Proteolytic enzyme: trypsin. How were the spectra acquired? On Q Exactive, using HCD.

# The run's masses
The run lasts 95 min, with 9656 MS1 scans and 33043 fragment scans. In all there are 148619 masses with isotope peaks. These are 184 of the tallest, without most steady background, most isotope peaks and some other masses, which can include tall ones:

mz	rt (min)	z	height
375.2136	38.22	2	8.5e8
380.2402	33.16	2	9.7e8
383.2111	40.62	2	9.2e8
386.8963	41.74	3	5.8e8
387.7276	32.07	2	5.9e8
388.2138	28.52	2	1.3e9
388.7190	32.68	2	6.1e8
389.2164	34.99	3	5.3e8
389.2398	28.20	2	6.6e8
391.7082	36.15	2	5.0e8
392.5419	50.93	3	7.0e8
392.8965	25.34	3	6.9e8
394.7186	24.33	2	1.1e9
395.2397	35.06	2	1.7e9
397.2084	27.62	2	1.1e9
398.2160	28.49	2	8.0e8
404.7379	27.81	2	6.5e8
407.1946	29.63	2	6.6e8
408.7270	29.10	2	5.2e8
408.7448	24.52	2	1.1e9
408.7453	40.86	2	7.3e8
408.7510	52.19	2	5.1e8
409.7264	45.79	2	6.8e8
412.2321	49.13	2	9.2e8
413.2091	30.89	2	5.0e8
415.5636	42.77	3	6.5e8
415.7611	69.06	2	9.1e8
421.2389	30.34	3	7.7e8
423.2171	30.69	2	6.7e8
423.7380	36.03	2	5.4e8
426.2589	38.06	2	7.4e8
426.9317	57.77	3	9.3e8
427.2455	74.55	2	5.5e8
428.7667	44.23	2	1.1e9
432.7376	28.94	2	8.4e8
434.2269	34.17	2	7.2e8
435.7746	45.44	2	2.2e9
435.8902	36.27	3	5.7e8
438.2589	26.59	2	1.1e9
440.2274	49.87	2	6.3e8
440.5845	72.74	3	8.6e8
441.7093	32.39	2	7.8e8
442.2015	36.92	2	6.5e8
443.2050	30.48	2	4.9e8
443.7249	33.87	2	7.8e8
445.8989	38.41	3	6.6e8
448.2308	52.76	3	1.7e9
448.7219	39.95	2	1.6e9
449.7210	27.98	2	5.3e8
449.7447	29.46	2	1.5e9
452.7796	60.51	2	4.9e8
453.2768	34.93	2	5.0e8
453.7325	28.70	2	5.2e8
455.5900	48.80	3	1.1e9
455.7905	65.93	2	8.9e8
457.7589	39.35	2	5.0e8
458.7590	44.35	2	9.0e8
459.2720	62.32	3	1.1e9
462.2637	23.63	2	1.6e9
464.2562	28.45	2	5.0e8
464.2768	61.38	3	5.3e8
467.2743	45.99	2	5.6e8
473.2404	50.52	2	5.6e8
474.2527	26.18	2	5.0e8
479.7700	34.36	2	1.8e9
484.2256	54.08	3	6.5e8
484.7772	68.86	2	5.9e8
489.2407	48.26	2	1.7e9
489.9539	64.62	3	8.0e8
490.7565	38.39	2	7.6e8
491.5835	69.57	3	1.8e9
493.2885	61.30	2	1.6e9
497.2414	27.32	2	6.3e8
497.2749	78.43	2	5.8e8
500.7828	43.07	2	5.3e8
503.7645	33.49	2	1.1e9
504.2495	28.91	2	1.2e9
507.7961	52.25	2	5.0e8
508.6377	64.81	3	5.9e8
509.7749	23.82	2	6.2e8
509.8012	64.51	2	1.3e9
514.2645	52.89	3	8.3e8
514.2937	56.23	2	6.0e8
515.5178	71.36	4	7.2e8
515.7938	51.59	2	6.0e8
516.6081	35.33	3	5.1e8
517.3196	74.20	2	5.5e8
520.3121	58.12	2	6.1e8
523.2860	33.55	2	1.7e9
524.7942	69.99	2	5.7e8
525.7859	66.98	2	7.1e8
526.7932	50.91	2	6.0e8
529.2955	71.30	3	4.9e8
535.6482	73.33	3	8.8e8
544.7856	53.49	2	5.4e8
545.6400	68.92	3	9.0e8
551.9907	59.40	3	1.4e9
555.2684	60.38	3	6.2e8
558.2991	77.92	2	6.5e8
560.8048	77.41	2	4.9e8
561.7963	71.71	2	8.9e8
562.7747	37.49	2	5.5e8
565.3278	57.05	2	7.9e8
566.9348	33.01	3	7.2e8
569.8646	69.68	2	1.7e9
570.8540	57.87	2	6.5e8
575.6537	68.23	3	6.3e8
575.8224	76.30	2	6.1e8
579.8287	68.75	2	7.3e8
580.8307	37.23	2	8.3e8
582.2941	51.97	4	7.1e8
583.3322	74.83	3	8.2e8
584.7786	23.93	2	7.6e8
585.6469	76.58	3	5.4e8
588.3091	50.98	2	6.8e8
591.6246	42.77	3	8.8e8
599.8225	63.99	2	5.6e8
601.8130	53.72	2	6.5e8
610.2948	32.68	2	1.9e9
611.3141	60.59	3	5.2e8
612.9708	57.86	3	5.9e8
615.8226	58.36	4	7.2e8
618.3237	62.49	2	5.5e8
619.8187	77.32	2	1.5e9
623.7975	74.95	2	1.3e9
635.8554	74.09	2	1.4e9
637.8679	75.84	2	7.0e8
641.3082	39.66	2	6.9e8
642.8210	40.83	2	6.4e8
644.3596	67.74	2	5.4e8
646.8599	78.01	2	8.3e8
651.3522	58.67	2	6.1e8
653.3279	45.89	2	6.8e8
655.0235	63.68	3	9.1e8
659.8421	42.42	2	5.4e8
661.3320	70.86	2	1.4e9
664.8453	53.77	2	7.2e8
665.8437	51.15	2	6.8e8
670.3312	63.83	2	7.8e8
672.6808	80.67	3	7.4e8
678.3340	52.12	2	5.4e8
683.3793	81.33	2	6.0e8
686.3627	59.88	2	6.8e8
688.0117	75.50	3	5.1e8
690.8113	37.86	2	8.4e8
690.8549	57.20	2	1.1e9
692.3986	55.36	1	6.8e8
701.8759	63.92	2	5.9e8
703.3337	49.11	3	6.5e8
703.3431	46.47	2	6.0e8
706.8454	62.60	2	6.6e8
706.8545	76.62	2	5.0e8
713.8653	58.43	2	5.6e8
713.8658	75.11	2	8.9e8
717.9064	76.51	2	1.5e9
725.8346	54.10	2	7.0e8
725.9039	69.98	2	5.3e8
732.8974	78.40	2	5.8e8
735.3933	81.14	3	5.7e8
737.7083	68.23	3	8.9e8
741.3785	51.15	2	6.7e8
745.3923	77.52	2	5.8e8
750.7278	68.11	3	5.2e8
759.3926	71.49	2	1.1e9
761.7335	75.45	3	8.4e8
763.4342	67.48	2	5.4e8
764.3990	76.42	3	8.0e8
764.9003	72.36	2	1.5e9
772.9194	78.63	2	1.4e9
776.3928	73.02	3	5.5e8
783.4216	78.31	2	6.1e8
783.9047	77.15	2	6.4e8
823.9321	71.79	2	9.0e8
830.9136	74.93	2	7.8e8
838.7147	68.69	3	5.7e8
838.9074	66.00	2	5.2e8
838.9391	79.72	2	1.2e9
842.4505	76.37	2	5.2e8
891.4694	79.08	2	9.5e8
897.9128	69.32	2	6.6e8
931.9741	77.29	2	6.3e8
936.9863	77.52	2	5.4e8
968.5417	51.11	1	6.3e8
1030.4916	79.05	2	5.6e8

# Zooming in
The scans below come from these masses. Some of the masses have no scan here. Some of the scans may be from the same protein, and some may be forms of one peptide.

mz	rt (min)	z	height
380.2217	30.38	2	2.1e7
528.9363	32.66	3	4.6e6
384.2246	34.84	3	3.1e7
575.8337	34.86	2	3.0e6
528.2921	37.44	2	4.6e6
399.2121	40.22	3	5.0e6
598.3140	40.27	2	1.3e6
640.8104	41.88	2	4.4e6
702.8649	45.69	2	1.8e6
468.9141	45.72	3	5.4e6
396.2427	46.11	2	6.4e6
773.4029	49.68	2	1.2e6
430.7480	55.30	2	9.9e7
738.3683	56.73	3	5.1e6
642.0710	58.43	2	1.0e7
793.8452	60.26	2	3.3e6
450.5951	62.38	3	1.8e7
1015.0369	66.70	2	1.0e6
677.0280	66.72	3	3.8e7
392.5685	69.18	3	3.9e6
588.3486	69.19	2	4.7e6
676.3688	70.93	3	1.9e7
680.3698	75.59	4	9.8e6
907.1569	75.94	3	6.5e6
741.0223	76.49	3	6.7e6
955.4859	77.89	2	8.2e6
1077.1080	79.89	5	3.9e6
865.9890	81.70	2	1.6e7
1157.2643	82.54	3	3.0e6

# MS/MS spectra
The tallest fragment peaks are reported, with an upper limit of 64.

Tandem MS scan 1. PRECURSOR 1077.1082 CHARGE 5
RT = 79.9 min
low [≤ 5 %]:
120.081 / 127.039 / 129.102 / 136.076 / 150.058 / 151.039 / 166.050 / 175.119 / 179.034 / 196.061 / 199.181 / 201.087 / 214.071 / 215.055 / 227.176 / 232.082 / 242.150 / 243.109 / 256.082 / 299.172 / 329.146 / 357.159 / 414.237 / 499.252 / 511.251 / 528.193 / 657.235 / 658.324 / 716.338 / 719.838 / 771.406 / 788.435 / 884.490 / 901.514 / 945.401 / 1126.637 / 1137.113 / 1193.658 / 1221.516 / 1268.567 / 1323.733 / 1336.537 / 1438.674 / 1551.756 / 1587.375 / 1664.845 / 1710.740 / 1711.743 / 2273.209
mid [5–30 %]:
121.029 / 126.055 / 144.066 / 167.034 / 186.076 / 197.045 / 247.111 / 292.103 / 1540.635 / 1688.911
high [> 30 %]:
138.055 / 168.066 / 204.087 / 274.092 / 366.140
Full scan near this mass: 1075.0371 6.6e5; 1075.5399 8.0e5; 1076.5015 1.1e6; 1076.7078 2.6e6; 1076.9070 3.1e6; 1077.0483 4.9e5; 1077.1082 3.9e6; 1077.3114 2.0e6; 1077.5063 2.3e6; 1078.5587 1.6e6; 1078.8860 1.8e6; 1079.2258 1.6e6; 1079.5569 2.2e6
Explained peaks: none made
Best hit: unidentified

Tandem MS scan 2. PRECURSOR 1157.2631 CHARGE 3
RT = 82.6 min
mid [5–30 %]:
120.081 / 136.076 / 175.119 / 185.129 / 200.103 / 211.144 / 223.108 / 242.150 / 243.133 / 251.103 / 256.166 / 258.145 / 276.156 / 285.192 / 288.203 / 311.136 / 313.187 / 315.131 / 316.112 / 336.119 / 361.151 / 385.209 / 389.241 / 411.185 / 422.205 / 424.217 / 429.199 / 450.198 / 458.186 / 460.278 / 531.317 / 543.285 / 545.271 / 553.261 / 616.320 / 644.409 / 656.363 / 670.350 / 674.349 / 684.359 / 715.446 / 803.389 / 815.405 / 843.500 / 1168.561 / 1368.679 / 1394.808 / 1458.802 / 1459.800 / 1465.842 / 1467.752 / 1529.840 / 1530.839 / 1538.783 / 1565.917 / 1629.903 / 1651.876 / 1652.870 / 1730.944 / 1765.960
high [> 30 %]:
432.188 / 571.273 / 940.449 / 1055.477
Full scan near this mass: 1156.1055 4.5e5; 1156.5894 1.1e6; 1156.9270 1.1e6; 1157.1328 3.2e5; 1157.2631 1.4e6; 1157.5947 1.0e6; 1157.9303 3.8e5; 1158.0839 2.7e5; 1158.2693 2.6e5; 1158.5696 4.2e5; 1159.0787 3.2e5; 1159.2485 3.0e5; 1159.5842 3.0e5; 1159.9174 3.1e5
Explained peaks:
ion	m/z
y1	175.119
y2	288.203
y5	674.349
y6	803.389
y7	940.449
y8	1055.477
y9	1168.561
y11	1368.679
y12	1467.752
y13	1538.783
y14	1651.876
b2	251.103
b5	450.198
b4-H2O	361.151
b5-H2O	432.188
b6-H2O	545.271
b9-H2O	815.405
a2	223.108
a5	422.205
internal-AI	185.129
internal-QA	200.103
internal-IQ	242.150
internal-EL	243.133
internal-AVS	258.145
internal-AIQ	313.187
internal-NEA	315.131
Imm-Y	136.076
y14 isotope	1652.870
Best hit: SYAGAIQAAGGTDINEALLLAVSLLDHEQEELR as its M+2 isotope
Posterior probability: 0.85
Other possibilities: something unlisted (0.15)

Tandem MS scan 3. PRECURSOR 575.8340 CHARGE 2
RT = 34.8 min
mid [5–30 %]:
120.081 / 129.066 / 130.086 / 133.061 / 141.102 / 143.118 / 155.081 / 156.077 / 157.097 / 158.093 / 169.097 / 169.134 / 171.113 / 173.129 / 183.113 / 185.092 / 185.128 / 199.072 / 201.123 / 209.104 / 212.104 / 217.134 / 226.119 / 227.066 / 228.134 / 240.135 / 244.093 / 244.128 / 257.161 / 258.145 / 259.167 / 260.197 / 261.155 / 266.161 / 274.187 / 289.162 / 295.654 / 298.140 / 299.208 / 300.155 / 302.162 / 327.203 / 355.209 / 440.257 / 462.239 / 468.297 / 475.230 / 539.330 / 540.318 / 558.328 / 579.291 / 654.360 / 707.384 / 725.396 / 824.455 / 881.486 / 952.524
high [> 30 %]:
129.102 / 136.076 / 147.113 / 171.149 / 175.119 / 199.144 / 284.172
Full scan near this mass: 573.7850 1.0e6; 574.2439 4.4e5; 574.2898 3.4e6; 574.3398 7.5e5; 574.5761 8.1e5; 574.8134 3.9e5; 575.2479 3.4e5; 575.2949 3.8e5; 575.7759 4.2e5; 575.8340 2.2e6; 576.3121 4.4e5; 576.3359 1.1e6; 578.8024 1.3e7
Explained peaks:
ion	m/z
y1	147.113
y2	284.172
y3	355.209
y4	468.297
y5	539.330
y6	654.360
y7	725.396
y9	881.486
y10	952.524
b2	199.144
b4	327.203
y1-H2O	129.102
y1-NH3	130.086
y2-H2O	266.161
a2	171.149
a4	299.208
internal-VAG	228.134
internal-N(+0.98)AL	300.155
Best hit: VVAGVAN(+0.98)ALAHK
Posterior probability: 0.99

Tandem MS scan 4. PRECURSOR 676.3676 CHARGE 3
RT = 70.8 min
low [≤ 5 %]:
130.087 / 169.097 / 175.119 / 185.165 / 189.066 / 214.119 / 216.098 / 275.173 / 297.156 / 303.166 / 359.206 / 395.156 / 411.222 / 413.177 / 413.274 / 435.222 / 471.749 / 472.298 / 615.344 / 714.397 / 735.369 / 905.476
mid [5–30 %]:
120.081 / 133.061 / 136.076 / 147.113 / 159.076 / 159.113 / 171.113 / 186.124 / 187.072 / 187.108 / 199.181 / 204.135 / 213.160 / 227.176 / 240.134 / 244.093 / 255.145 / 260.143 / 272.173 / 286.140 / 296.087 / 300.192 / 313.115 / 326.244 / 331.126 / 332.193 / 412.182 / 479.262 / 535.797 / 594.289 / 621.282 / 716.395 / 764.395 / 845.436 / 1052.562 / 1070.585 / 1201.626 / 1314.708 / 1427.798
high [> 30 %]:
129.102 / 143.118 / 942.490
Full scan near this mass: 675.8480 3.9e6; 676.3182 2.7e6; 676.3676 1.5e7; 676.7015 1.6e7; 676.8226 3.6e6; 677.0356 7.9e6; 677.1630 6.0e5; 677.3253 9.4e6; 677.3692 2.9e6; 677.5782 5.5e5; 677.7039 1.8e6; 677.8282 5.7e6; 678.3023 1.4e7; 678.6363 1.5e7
Explained peaks:
ion	m/z
y1	175.119
y2	272.173
y3	359.206
y5	615.344
y6	716.395
y7	845.436
y8	942.490
y8²⁺	471.749
y9	1070.585
y9²⁺	535.797
y10	1201.626
y11	1314.708
y12	1427.798
y12²⁺	714.397
b2	171.113
b3	286.140
y2-NH3	255.145
a2	143.118
internal-SV-CO	159.113
internal-SV-H2O	169.097
internal-VL-CO	185.165
internal-SV	187.108
internal-LL-CO	199.181
internal-VL	213.160
internal-QS	216.098
internal-LL	227.176
internal-DQ	244.093
internal-MK	260.143
internal-SVL	300.192
internal-DQS-H2O	313.115
internal-VLL	326.244
internal-DQS	331.126
internal-SVLL	413.274
Best hit: AVDQSVLLMKPETE(+14.02)LSPR
Posterior probability: 0.90

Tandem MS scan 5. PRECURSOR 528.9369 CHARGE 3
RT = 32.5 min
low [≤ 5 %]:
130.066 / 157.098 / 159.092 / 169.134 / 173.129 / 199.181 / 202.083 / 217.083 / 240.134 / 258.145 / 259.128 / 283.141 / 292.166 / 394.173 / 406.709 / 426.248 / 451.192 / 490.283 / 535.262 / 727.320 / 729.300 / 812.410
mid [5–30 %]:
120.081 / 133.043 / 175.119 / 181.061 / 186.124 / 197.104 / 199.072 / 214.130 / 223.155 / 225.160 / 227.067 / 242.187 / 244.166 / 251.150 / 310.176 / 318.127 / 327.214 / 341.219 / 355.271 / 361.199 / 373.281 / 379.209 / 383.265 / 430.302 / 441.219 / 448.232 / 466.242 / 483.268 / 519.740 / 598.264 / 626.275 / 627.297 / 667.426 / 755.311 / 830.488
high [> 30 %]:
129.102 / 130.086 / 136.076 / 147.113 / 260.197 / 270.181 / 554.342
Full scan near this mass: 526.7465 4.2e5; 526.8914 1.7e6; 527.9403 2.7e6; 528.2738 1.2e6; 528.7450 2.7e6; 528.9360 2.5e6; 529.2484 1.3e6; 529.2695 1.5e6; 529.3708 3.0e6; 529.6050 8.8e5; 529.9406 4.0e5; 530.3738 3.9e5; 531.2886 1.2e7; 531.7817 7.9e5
Explained peaks:
ion	m/z
y1	147.113
y2	244.166
y3	341.219
y5	554.342
y6	667.426
y7	830.488
b2	251.150
b3	379.209
b4	466.242
b5	626.275
b6	755.311
y1-H2O	129.102
y1-NH3	130.086
b3-H2O	361.199
b4-H2O	448.232
a2	223.155
a6	727.320
internal-LGR	327.214
Imm-C(cam)	133.043
Imm-Y	136.076
Best hit: HLQSC(+57.02)EYLGRPPK
Posterior probability: 0.99

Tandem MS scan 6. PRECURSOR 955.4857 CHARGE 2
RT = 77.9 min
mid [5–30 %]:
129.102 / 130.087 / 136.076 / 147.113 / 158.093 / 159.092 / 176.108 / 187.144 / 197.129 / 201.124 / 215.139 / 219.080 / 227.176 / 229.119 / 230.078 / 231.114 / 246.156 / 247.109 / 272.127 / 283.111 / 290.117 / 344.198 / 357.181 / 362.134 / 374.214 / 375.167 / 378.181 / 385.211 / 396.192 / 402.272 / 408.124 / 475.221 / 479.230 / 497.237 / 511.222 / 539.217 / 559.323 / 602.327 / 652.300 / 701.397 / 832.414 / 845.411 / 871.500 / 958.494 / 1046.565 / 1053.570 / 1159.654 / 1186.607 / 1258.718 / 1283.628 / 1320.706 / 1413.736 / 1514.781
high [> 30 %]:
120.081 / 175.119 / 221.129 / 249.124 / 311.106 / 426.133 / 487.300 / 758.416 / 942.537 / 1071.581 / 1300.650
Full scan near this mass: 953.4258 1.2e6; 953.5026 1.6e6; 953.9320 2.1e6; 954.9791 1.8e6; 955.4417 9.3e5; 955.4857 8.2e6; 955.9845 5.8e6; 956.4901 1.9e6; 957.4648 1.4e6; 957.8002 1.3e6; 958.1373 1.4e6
Explained peaks:
ion	m/z
y1	175.119
y2	246.156
y3	374.214
y4	487.300
y5	602.327
y6	701.397
y7	758.416
y8	871.500
y9	942.537
y10	1071.581
y11	1186.607
y12	1300.650
y13	1413.736
y14	1514.781
b2	249.124
b3	396.192
b4	497.237
y1-NH3	158.093
y10-H2O	1053.570
y12-NH3	1283.628
b2-H2O	231.114
b3-H2O	378.181
b4-H2O	479.230
a2	221.129
internal-TL-CO	187.144
internal-TL-H2O	197.129
internal-DI-CO	201.124
internal-TL	215.139
internal-DI	229.119
internal-ND	230.078
internal-GVD	272.127
internal-LGVD	385.211
Imm-F	120.081
Best hit: TFFTLNDEALGVDIQAR
Posterior probability: 0.99

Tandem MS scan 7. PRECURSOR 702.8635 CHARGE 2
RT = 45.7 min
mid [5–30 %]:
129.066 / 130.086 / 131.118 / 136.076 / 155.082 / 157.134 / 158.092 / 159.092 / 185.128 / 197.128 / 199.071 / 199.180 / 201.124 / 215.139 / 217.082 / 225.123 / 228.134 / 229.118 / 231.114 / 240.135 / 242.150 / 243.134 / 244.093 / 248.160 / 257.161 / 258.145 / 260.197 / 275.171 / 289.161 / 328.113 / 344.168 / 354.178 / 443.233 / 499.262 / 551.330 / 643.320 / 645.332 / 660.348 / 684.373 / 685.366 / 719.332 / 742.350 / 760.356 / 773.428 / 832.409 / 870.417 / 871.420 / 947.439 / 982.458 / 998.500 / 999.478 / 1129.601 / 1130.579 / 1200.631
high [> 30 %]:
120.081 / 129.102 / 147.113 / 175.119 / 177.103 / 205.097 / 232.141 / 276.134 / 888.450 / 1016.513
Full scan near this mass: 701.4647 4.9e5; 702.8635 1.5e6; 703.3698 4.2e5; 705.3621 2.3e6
Explained peaks:
ion	m/z
y1	147.113
y2	275.171
y5	660.348
y6	773.428
y7	888.450
y8	1016.513
y9	1129.601
y10	1200.631
b2	205.097
b3	276.134
b10	1130.579
y1-H2O	129.102
y1-NH3	130.086
y2-H2O	257.161
y2-NH3	258.145
y5-NH3	643.320
y7-NH3	871.420
y8-NH3	999.478
b5-H2O	499.262
b9-NH3	998.500
a2	177.103
internal-AL-CO	157.134
internal-AL	185.128
internal-DI-CO	201.124
internal-IN	228.134
internal-DI	229.118
internal-LQ	242.150
internal-QD	244.093
Imm-F	120.081
Best hit: GFALQDINRDQK
Posterior probability: 0.99

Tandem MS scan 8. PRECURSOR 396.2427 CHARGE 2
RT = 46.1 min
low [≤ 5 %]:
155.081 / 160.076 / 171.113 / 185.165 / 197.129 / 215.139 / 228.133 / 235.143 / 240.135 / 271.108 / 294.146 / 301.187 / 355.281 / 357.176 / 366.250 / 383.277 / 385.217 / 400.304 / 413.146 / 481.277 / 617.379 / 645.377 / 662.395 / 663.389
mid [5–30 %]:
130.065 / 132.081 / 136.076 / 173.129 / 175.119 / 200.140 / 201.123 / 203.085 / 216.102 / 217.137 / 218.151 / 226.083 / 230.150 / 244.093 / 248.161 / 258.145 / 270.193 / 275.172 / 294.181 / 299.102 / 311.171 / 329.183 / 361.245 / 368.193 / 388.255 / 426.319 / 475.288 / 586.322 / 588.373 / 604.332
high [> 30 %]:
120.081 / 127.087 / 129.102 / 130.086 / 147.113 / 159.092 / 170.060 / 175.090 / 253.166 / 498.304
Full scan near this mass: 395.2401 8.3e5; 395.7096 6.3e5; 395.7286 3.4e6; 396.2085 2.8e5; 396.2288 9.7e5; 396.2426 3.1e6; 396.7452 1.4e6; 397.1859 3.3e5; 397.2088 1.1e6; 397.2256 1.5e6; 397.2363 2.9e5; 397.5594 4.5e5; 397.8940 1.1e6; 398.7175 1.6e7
Explained peaks:
ion	m/z
y1	147.113
y2	248.161
b2	200.140
b3	301.187
y1-H2O	129.102
y1-NH3	130.086
y2-H2O	230.150
Best hit: KATRSTK
Posterior probability: 0.85
Other possibilities: something unlisted (0.15)

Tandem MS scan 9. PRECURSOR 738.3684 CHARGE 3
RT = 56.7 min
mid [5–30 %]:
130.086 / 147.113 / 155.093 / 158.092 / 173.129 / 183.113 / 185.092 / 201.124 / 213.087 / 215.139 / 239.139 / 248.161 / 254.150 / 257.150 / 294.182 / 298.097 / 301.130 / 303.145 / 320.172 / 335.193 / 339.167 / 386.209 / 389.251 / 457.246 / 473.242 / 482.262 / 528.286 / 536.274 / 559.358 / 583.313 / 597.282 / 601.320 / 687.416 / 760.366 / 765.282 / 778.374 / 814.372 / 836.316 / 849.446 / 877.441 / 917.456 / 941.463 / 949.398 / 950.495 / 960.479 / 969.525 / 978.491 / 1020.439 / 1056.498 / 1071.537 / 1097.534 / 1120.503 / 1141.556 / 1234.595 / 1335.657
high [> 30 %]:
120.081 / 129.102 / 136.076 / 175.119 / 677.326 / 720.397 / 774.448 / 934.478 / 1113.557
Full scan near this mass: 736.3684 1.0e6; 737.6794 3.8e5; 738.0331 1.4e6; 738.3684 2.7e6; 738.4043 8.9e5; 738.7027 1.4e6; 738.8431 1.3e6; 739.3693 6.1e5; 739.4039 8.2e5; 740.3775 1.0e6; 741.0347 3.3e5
Explained peaks:
ion	m/z
y1	175.119
y3	389.251
y5	559.358
y6	687.416
y7	774.448
y8	934.478
y9	1071.537
y9²⁺	536.274
y10	1234.595
y11	1335.657
b2	320.172
b5	677.326
b5²⁺	339.167
b6	778.374
b7	877.441
b8	978.491
b9	1141.556
y1-NH3	158.092
y8-NH3	917.456
b2-NH3	303.145
b6-H2O	760.366
b8-H2O	960.479
a7	849.446
a8	950.495
a9	1113.557
internal-TV-CO	173.129
internal-TV-H2O	183.113
internal-TV	201.124
internal-LT	215.139
internal-HC(+57.02)	298.097
internal-YH	301.130
Imm-Y	136.076
Best hit: YRLEDTVTYHC(+57.02)SQGLTLR as its M+1 isotope
Posterior probability: 0.99

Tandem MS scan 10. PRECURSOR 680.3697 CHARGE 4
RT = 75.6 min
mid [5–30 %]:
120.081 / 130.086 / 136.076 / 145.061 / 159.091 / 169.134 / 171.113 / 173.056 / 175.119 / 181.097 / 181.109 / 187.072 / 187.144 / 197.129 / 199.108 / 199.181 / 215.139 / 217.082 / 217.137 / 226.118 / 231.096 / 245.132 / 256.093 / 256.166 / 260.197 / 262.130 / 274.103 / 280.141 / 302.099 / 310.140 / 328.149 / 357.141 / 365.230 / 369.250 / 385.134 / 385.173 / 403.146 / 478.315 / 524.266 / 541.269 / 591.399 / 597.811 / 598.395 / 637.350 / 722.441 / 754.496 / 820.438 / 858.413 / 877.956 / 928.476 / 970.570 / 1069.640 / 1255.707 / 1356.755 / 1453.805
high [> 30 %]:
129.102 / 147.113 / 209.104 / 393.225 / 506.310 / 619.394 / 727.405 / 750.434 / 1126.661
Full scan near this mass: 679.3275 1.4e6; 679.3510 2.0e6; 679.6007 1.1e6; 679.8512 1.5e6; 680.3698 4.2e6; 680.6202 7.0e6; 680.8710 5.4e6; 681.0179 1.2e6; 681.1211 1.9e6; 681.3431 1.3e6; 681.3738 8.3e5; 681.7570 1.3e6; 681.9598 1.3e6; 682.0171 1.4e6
Explained peaks:
ion	m/z
y1	147.113
y2	260.197
y3²⁺	187.144
y5	598.395
y6	754.496
y8	970.570
y9	1069.640
y10	1126.661
y11	1255.707
y12	1356.755
y13	1453.805
y13²⁺	727.405
y15²⁺	820.438
y16²⁺	877.956
y17²⁺	928.476
b2	209.104
b3	280.141
b4	393.225
b5	506.310
b6	619.394
b7	750.434
y1-H2O	129.102
y1-NH3	130.086
b3-H2O	262.130
a2	181.109
a4	365.230
a5	478.315
a6	591.399
a7	722.441
internal-DG-CO	145.061
internal-PT-CO	171.113
internal-DG	173.056
internal-PT-H2O	181.097
internal-GE	187.072
internal-LT-H2O	197.129
internal-PT	199.108
internal-LT	215.139
internal-TD	217.082
internal-IM-CO	217.137
internal-PQ	226.118
internal-TE	231.096
internal-IM	245.132
internal-TDG-H2O	256.093
internal-AAI	256.166
internal-TDG	274.103
internal-DGE	302.099
internal-EPT-H2O	310.140
internal-EPT	328.149
internal-AAIL	369.250
internal-GEPT	385.173
internal-TDGE	403.146
Best hit: HAAILIMLTDGEPTEGVTDRPQILK
Posterior probability: 0.99

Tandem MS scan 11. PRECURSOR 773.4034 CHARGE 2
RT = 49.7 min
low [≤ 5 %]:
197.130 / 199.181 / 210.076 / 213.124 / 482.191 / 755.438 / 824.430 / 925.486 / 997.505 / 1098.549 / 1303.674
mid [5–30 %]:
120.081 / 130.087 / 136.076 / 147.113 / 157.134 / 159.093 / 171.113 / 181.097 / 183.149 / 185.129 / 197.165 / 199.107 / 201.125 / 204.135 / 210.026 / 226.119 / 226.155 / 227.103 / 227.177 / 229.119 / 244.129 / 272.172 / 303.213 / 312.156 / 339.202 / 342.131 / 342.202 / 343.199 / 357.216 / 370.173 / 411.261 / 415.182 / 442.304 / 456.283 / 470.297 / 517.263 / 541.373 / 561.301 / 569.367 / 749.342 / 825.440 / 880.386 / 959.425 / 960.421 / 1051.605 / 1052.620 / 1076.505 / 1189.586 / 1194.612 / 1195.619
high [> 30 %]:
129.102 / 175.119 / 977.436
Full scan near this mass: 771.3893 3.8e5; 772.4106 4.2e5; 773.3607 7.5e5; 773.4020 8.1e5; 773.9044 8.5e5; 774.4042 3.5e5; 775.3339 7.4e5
Explained peaks:
ion	m/z
y1	175.119
y7	749.342
y8	880.386
y9	977.436
y10	1076.505
y11	1189.586
b2	244.129
b3	357.216
b4	470.297
b5	569.367
y3-NH3	370.173
y9-H2O	959.425
b2-H2O	226.119
b2-NH3	227.103
b3-H2O	339.202
a4	442.304
a5	541.373
internal-VP	197.130
internal-LL-CO	199.181
internal-DL-CO	201.125
internal-LL	227.177
internal-DL	229.119
internal-DLL	342.202
Best hit: KDLLVPMSSTSPDR
Posterior probability: 0.99

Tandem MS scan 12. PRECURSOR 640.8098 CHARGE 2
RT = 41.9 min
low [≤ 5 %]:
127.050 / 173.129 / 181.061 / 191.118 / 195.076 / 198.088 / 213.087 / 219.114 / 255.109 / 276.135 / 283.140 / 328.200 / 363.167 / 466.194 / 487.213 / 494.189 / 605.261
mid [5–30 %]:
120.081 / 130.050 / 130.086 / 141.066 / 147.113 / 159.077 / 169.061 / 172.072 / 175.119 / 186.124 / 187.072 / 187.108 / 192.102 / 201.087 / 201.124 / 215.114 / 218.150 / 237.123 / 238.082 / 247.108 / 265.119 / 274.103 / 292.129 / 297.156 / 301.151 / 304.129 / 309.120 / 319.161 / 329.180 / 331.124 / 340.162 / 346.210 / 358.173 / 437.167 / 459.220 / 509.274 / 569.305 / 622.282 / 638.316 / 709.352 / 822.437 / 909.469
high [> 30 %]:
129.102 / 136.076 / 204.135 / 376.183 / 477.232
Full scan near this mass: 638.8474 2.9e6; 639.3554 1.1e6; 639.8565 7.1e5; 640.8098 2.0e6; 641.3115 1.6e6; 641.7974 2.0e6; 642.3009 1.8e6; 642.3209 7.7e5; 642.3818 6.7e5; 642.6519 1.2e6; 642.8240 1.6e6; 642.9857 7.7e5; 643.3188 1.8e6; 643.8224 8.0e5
Explained peaks:
ion	m/z
y1	147.113
y2	218.150
y3	346.210
y4	509.274
y5	638.316
y6	709.352
y7	822.437
y8	909.469
b2	187.072
y1-H2O	129.102
y1-NH3	130.086
y2-NH3	201.124
y3-H2O	328.200
y3-NH3	329.180
b2-H2O	169.061
a2	159.077
internal-GGG	172.072
internal-YQA	363.167
internal-LAEY	477.232
Imm-Y	136.076
Best hit: EGGGASLAEYQAK
Posterior probability: 0.99

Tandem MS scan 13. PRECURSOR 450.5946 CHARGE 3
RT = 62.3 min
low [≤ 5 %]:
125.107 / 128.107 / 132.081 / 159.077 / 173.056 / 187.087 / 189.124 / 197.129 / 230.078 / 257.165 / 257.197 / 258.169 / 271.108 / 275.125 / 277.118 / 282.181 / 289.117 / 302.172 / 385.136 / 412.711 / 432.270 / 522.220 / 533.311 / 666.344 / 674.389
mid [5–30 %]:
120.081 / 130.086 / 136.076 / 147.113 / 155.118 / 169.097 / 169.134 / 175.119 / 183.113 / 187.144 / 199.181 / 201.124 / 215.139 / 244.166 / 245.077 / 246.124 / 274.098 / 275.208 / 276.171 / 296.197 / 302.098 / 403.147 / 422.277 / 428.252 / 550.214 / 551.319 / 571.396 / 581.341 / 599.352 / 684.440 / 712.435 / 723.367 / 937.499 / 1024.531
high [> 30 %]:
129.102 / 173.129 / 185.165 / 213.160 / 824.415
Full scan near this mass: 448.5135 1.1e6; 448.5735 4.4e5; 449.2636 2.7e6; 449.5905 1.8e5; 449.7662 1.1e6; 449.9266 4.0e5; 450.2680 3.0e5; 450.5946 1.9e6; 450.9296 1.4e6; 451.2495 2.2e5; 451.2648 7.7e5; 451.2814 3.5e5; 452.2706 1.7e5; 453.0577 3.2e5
Explained peaks:
ion	m/z
y1	147.113
y2	275.208
y3	422.277
y4	551.319
y5	666.344
y6	723.367
y7	824.415
y7²⁺	412.711
y8	937.499
y9	1024.531
b2	213.160
y1-H2O	129.102
y1-NH3	130.086
y2-H2O	257.197
y4-H2O	533.311
a2	185.165
internal-TG	159.077
internal-GD	173.056
internal-LS-CO	173.129
internal-LS-H2O	183.113
internal-LT-CO	187.144
internal-LT-H2O	197.129
internal-LS	201.124
internal-LT	215.139
internal-DE	245.077
internal-FK	276.171
internal-EF	277.118
internal-GDE	302.098
internal-SLT	302.172
internal-TGDE	403.147
Imm-F	120.081
Best hit: LVLSLTGDEFKK
Posterior probability: 0.99

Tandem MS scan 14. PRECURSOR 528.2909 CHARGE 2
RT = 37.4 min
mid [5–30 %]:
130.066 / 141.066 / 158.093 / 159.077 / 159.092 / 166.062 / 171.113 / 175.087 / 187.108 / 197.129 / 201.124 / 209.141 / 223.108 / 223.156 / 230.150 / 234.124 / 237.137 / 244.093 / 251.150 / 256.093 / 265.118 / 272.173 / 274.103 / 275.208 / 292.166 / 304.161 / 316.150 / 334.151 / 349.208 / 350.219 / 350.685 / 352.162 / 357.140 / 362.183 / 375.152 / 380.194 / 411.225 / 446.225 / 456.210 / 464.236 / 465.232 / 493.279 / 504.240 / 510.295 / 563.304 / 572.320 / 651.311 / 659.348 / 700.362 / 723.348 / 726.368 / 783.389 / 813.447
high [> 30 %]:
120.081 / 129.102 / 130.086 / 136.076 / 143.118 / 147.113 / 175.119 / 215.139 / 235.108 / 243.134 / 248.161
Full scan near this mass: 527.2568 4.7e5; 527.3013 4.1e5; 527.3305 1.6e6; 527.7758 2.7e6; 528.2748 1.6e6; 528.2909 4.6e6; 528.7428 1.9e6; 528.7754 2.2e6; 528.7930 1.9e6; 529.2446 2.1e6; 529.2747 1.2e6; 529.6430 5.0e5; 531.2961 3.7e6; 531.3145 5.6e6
Explained peaks:
ion	m/z
y1	147.113
y2	248.161
y3	349.208
y4	464.236
y5	563.304
y6	700.362
y6²⁺	350.685
y7	813.447
b2	243.134
b4	493.279
y1-H2O	129.102
y1-NH3	130.086
y2-H2O	230.150
y4-H2O	446.225
a2	215.139
internal-VDT	316.150
internal-LHV	350.219
internal-HVD	352.162
internal-ELH-H2O	362.183
internal-ELH	380.194
Best hit: LELHVDTTK
Posterior probability: 0.99

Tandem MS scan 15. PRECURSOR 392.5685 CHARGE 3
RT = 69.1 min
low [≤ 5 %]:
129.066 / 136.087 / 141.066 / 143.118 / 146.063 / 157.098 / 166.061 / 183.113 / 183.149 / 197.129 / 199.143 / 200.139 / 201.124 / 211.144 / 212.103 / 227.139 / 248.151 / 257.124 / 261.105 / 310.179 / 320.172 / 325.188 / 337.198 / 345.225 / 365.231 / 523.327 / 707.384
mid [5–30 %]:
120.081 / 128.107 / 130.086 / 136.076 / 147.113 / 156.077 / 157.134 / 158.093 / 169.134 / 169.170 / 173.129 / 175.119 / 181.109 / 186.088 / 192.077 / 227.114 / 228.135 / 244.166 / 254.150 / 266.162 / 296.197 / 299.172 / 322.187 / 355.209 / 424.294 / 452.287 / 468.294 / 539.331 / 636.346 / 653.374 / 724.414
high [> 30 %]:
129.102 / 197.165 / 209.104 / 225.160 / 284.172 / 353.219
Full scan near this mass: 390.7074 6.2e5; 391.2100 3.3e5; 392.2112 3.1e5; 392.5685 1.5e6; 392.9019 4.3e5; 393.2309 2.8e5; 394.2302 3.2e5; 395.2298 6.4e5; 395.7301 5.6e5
Relative to scan 3, the neutral mass is about 25.03 Da heavier. Recurring here: that scan's y1, y2, y3, y4 and y5.
Explained peaks:
ion	m/z
y1	147.113
y2	284.172
y3	355.209
y4	468.294
y5	539.331
y6	653.374
y7	724.414
b2	225.160
b3	296.197
b4	353.219
b5	452.287
b6	523.327
y1-H2O	129.102
y1-NH3	130.086
y2-H2O	266.162
y3-H2O	337.198
y6-NH3	636.346
y7-NH3	707.384
a2	197.165
a5	424.294
internal-AG	129.066
internal-GV	157.098
internal-AN-CO	158.093
internal-AH-CO	181.109
internal-AN	186.088
internal-AH	209.104
internal-VAG	228.135
internal-ANA	257.124
internal-NAL	299.172
internal-LAH	322.187
Best hit: (+26.02)-VVAGVANALAHK
Posterior probability: 0.90

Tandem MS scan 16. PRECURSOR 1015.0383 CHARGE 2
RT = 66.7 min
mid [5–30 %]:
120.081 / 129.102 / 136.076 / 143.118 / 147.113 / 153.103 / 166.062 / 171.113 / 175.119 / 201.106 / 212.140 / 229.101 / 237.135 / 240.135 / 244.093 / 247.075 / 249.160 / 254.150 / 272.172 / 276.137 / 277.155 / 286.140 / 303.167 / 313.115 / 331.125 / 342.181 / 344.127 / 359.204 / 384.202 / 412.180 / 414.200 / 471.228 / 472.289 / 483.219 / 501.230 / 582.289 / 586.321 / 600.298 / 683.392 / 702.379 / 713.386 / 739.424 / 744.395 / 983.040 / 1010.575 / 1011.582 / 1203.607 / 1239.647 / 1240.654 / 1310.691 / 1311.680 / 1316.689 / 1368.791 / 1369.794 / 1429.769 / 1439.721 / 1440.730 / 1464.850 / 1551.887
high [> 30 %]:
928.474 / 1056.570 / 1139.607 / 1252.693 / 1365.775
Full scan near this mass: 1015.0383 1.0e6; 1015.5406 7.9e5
Compared with scan 4, this peptide measures about 1.98 Da heavier. Shared peaks include scan 4's b2, b3, y1, y2 and y3. Moved by the same mass: scan 4's y10 to 1203.607, y11 to 1316.689, y12 to 1429.769.
Explained peaks:
ion	m/z
y1	175.119
y2	272.172
y3	359.204
y4	472.289
y6	702.379
y8	928.474
y9	1056.570
y10	1203.607
y11	1316.689
y12	1429.769
b2	171.113
b3	286.140
b4	414.200
b5	501.230
b6	600.298
b7	713.386
y3-NH3	342.181
y10-CH4SO	1139.607
y11-CH4SO	1252.693
y12-CH4SO	1365.775
y13-CH4SO	1464.850
b2-H2O	153.103
b5-H2O	483.219
b6-H2O	582.289
a2	143.118
prec-CH4SO²⁺	983.040
internal-DQ	244.093
internal-M(+15.99)K	276.137
internal-DQS-H2O	313.115
internal-DQS	331.125
Best hit: AVDQSVLLM(+15.99)KPETELSPR
Posterior probability: 0.99

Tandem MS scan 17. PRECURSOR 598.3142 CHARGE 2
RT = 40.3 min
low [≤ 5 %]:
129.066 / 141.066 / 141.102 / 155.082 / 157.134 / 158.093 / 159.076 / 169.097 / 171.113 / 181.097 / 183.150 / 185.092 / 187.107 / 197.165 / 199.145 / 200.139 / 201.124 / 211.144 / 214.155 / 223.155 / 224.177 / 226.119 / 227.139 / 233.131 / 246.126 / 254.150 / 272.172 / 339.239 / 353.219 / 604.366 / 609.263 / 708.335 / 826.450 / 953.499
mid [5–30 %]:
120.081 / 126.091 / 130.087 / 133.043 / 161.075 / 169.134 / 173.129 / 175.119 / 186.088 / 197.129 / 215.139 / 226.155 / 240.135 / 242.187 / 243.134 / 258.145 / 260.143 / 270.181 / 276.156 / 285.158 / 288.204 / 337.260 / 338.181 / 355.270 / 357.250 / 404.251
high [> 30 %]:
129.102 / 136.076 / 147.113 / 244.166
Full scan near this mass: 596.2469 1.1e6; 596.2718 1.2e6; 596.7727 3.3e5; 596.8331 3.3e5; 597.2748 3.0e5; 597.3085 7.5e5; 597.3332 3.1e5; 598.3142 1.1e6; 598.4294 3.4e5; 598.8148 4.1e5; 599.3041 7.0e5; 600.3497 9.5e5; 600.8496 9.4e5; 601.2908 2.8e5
Explained peaks:
ion	m/z
y1	147.113
y2	276.156
y3	404.251
y5	604.366
y8	953.499
b2	243.134
y1-H2O	129.102
y1-NH3	130.087
y2-H2O	258.145
a2	215.139
Imm-F	120.081
Best hit: IEDSFSLKEK
Posterior probability: 0.99

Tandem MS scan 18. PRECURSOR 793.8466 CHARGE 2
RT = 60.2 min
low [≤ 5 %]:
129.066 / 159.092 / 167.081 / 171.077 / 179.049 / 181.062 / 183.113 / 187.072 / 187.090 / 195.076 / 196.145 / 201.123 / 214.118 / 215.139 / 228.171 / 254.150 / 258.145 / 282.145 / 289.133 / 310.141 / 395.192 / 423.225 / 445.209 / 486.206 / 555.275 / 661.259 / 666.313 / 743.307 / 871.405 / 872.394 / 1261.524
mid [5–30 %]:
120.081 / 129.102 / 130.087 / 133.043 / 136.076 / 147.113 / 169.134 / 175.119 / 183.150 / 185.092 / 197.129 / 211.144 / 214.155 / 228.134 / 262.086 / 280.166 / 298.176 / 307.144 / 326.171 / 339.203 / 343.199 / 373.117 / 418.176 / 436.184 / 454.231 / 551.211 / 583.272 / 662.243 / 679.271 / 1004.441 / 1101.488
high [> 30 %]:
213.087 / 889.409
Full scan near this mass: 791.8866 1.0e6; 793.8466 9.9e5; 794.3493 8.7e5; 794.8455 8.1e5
Explained peaks:
ion	m/z
y1	147.113
y2	307.144
y3	436.184
y4	551.211
y5	679.271
y7	889.409
y7²⁺	445.209
y8	1004.441
y9	1101.488
y10	1261.524
b2	213.087
b3	326.171
b4	486.206
y1-H2O	129.102
y1-NH3	130.087
y2-H2O	289.133
y3-H2O	418.176
y5-H2O	661.259
y5-NH3	662.243
y7-H2O	871.405
b2-H2O	195.076
a2	185.092
a3	298.176
internal-PL-CO	183.150
internal-PL	211.144
internal-PDP	310.141
internal-PLQ	339.203
internal-C(+57.02)PD	373.117
internal-PDPL	423.225
internal-DPLQ	454.231
internal-PLQDE	583.272
internal-PDPLQD	666.313
internal-PLQDEC(+57.02)	743.307
Imm-C(cam)	133.043
Best hit: (+26.02)-EGIC(+57.02)PDPLQDEC(+57.02)K
Posterior probability: 0.90

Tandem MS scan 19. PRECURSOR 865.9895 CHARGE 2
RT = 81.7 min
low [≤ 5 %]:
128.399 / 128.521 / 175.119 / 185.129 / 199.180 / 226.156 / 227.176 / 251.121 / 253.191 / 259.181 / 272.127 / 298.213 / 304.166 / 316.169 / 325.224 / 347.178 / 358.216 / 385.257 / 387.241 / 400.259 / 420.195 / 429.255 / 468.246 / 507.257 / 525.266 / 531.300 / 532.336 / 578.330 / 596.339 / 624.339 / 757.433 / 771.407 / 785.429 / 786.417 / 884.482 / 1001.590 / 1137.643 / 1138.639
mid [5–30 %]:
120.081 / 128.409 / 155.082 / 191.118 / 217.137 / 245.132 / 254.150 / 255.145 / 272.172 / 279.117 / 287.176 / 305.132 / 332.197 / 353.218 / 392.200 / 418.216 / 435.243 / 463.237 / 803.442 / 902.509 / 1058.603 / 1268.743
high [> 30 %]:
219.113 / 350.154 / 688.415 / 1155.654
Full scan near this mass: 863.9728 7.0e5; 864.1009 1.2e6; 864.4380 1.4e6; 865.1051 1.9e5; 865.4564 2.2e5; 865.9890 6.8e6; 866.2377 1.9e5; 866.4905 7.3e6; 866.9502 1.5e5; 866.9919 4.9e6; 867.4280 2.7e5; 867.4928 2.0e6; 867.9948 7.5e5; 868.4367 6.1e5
Explained peaks:
ion	m/z
y1	175.119
y2	272.172
y3	385.257
y6	688.415
y7	803.442
y8	902.509
y10	1058.603
y11	1155.654
y11²⁺	578.330
y12	1268.743
b2	219.113
b3	350.154
b4	463.237
y2-NH3	255.145
y7-H2O	785.429
y7-NH3	786.417
y11-H2O	1137.643
a2	191.118
a4	435.243
internal-PG	155.082
internal-LI-CO	199.180
internal-ML-CO	217.137
internal-LI	227.176
internal-ML	245.132
internal-FM-CO	251.121
internal-PGV	254.150
internal-VDG	272.127
internal-FM	279.117
internal-GVF	304.166
internal-PGVV	353.218
internal-MLI	358.216
internal-FML	392.200
internal-PGVVD	468.246
internal-PGVVDG	525.266
Imm-F	120.081
y11-H2O isotope	1138.639
Best hit: AFMLIPGVVDGVFLPR
Posterior probability: 0.99

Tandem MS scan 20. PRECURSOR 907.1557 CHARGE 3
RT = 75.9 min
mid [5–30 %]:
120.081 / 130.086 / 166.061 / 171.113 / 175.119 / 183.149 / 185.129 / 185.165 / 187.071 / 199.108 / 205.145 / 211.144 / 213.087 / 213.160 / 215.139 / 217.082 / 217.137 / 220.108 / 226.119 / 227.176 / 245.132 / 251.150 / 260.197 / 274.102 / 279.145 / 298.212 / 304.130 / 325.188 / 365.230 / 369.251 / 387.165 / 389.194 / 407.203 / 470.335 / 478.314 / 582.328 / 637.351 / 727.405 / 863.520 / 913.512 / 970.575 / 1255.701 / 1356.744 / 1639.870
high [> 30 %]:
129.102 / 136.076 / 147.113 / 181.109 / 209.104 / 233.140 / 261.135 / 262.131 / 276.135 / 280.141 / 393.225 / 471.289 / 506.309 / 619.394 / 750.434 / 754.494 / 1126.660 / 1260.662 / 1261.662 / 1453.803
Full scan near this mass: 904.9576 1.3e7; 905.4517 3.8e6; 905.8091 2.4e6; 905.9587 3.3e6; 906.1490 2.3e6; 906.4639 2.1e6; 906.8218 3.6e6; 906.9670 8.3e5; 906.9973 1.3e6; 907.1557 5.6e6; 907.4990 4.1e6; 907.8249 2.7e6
Explained peaks:
ion	m/z
y1	147.113
y2	260.197
y6	754.494
y8	970.575
y10	1126.660
y11	1255.701
y12	1356.744
y13	1453.803
y13²⁺	727.405
y15	1639.870
b2	209.104
b3	280.141
b4	393.225
b5	506.309
b6	619.394
b7	750.434
b8	863.520
y1-H2O	129.102
y1-NH3	130.086
b3-H2O	262.131
a2	181.109
a4	365.230
a5	478.314
internal-PT-CO	171.113
internal-AI	185.129
internal-GE	187.071
internal-PT	199.108
internal-LT	215.139
internal-TD	217.082
internal-IM-CO	217.137
internal-PQ	226.119
internal-IL	227.176
internal-IM	245.132
internal-TDG	274.102
internal-AIL	298.212
internal-AAIL	369.251
Best hit: HAAILIMLTDGEPTEGVTDRPQILK as its M+1 isotope
Posterior probability: 0.99

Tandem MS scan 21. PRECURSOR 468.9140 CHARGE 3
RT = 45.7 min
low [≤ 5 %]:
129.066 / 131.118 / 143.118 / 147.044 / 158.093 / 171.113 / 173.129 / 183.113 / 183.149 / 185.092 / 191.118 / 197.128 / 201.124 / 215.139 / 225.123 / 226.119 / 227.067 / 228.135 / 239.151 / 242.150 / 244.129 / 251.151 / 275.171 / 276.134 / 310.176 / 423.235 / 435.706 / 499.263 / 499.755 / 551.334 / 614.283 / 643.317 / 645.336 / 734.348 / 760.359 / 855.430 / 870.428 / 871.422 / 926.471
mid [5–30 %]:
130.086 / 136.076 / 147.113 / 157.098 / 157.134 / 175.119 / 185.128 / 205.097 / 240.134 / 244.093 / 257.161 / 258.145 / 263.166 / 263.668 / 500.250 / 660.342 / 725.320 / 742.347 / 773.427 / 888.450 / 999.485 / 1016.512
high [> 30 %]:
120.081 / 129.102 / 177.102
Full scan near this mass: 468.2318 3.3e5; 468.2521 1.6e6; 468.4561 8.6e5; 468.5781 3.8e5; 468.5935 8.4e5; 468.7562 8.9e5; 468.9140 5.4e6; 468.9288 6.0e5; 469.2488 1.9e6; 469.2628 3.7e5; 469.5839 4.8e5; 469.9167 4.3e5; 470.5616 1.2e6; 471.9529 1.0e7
Same neutral mass as scan 7, at another charge and at about the same time. Recurring here: scan 7's b2, b3, y1, y2, y5, y6, y7 and y8.
Explained peaks:
ion	m/z
y1	147.113
y2	275.171
y5	660.342
y6	773.427
y7	888.450
y8	1016.512
b2	205.097
b3	276.134
y1-H2O	129.102
y1-NH3	130.086
y2-H2O	257.161
y2-NH3	258.145
y5-NH3	643.317
y7-NH3	871.422
y8-NH3	999.485
b5-H2O	499.263
b5-NH3	500.250
b9-NH3²⁺	499.755
a2	177.102
internal-AL-CO	157.134
internal-AL	185.128
internal-IN	228.135
internal-LQ	242.150
internal-QD	244.093
Imm-F	120.081
Best hit: GFALQDINRDQK
Posterior probability: 0.99

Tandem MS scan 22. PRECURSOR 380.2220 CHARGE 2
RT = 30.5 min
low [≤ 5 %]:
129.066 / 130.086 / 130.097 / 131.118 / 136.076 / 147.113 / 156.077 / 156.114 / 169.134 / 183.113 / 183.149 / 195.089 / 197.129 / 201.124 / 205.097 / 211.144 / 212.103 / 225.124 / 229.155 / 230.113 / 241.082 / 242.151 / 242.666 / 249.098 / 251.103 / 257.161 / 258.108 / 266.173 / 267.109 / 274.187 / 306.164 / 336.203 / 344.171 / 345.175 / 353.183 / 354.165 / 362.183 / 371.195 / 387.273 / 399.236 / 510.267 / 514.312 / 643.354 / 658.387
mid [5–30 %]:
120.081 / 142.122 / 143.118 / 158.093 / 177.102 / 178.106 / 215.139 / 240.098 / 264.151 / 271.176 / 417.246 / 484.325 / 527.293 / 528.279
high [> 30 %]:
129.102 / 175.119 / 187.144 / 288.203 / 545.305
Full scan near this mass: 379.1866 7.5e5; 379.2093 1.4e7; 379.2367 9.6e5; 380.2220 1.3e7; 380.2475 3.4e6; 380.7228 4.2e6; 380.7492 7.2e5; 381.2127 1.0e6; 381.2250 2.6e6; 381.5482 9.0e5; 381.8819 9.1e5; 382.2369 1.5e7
Explained peaks:
ion	m/z
y1	175.119
y2	274.187
y5	545.305
y6	658.387
b2	215.139
y1-NH3	158.093
y2-NH3	257.161
y5-H2O	527.293
y5-NH3	528.279
y5-H2O²⁺	264.151
b2-H2O	197.129
a2	187.144
internal-LP-CO	183.149
internal-LP	211.144
internal-PSSV	371.195
Best hit: TLPSSVR
Posterior probability: 0.40
Other possibilities: something unlisted (0.60)

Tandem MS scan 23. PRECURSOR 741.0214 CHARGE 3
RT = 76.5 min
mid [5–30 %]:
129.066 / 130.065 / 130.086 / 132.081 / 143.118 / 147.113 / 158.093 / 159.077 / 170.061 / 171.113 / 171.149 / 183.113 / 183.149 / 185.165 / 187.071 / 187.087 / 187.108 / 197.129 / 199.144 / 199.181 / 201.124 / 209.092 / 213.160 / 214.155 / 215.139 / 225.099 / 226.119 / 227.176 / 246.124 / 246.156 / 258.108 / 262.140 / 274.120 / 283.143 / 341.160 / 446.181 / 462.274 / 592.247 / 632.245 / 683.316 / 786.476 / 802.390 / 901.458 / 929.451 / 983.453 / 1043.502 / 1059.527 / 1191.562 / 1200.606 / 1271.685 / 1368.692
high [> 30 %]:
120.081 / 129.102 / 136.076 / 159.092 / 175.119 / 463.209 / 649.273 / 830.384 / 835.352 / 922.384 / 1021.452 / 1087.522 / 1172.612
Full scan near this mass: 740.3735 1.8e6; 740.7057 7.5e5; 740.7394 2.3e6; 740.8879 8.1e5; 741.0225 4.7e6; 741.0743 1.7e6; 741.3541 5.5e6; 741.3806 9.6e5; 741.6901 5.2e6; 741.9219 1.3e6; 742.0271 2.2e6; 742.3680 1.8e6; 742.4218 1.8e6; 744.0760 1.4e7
Explained peaks:
ion	m/z
y1	175.119
y2	246.156
y4	463.209
y5	592.247
y6	649.273
y7	835.352
y8	922.384
y9	1021.452
y11	1191.562
b5	683.316
b6	830.384
b7	929.451
b9	1087.522
b10	1200.606
y1-NH3	158.093
y4-NH3	446.181
y6-NH3	632.245
b12-H2O	1368.692
a6	802.390
a7	901.458
a9	1059.527
a10	1172.612
internal-GI-CO	143.118
internal-TG	159.077
internal-GI	171.113
internal-VT-H2O	183.113
internal-IV-CO	185.165
internal-GE	187.071
internal-VS	187.108
internal-VT	201.124
internal-IV	213.160
internal-SW-CO	246.124
internal-SW	274.120
Imm-F	120.081
Imm-Y	136.076
Imm-W	159.092
Best hit: FRDTYFVTGIVSWGEGC(+57.02)AR
Posterior probability: 0.99

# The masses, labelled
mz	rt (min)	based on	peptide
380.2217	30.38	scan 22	TLPSSVR (only a guess)
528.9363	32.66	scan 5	HLQSC(+57.02)EYLGRPPK
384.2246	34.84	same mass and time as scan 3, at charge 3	VVAGVAN(+0.98)ALAHK
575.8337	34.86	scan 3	VVAGVAN(+0.98)ALAHK
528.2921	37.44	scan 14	LELHVDTTK
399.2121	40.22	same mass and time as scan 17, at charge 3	IEDSFSLKEK
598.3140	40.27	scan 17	IEDSFSLKEK
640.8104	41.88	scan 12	EGGGASLAEYQAK
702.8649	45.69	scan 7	GFALQDINRDQK
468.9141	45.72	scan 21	GFALQDINRDQK
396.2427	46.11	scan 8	KATRSTK
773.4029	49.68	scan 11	KDLLVPMSSTSPDR
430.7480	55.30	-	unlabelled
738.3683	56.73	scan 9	YRLEDTVTYHC(+57.02)SQGLTLR as its M+1 isotope
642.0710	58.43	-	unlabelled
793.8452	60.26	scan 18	(+26.02)-EGIC(+57.02)PDPLQDEC(+57.02)K
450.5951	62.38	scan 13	LVLSLTGDEFKK
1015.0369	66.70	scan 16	AVDQSVLLM(+15.99)KPETELSPR
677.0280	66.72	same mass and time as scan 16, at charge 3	AVDQSVLLM(+15.99)KPETELSPR
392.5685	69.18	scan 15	(+26.02)-VVAGVANALAHK
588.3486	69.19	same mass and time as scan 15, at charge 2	(+26.02)-VVAGVANALAHK
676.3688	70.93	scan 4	AVDQSVLLMKPETE(+14.02)LSPR
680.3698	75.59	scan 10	HAAILIMLTDGEPTEGVTDRPQILK
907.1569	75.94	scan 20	HAAILIMLTDGEPTEGVTDRPQILK as its M+1 isotope
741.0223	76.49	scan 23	FRDTYFVTGIVSWGEGC(+57.02)AR
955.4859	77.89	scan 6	TFFTLNDEALGVDIQAR
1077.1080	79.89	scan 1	unlabelled
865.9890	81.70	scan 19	AFMLIPGVVDGVFLPR
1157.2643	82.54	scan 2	SYAGAIQAAGGTDINEALLLAVSLLDHEQEELR as its M+2 isotope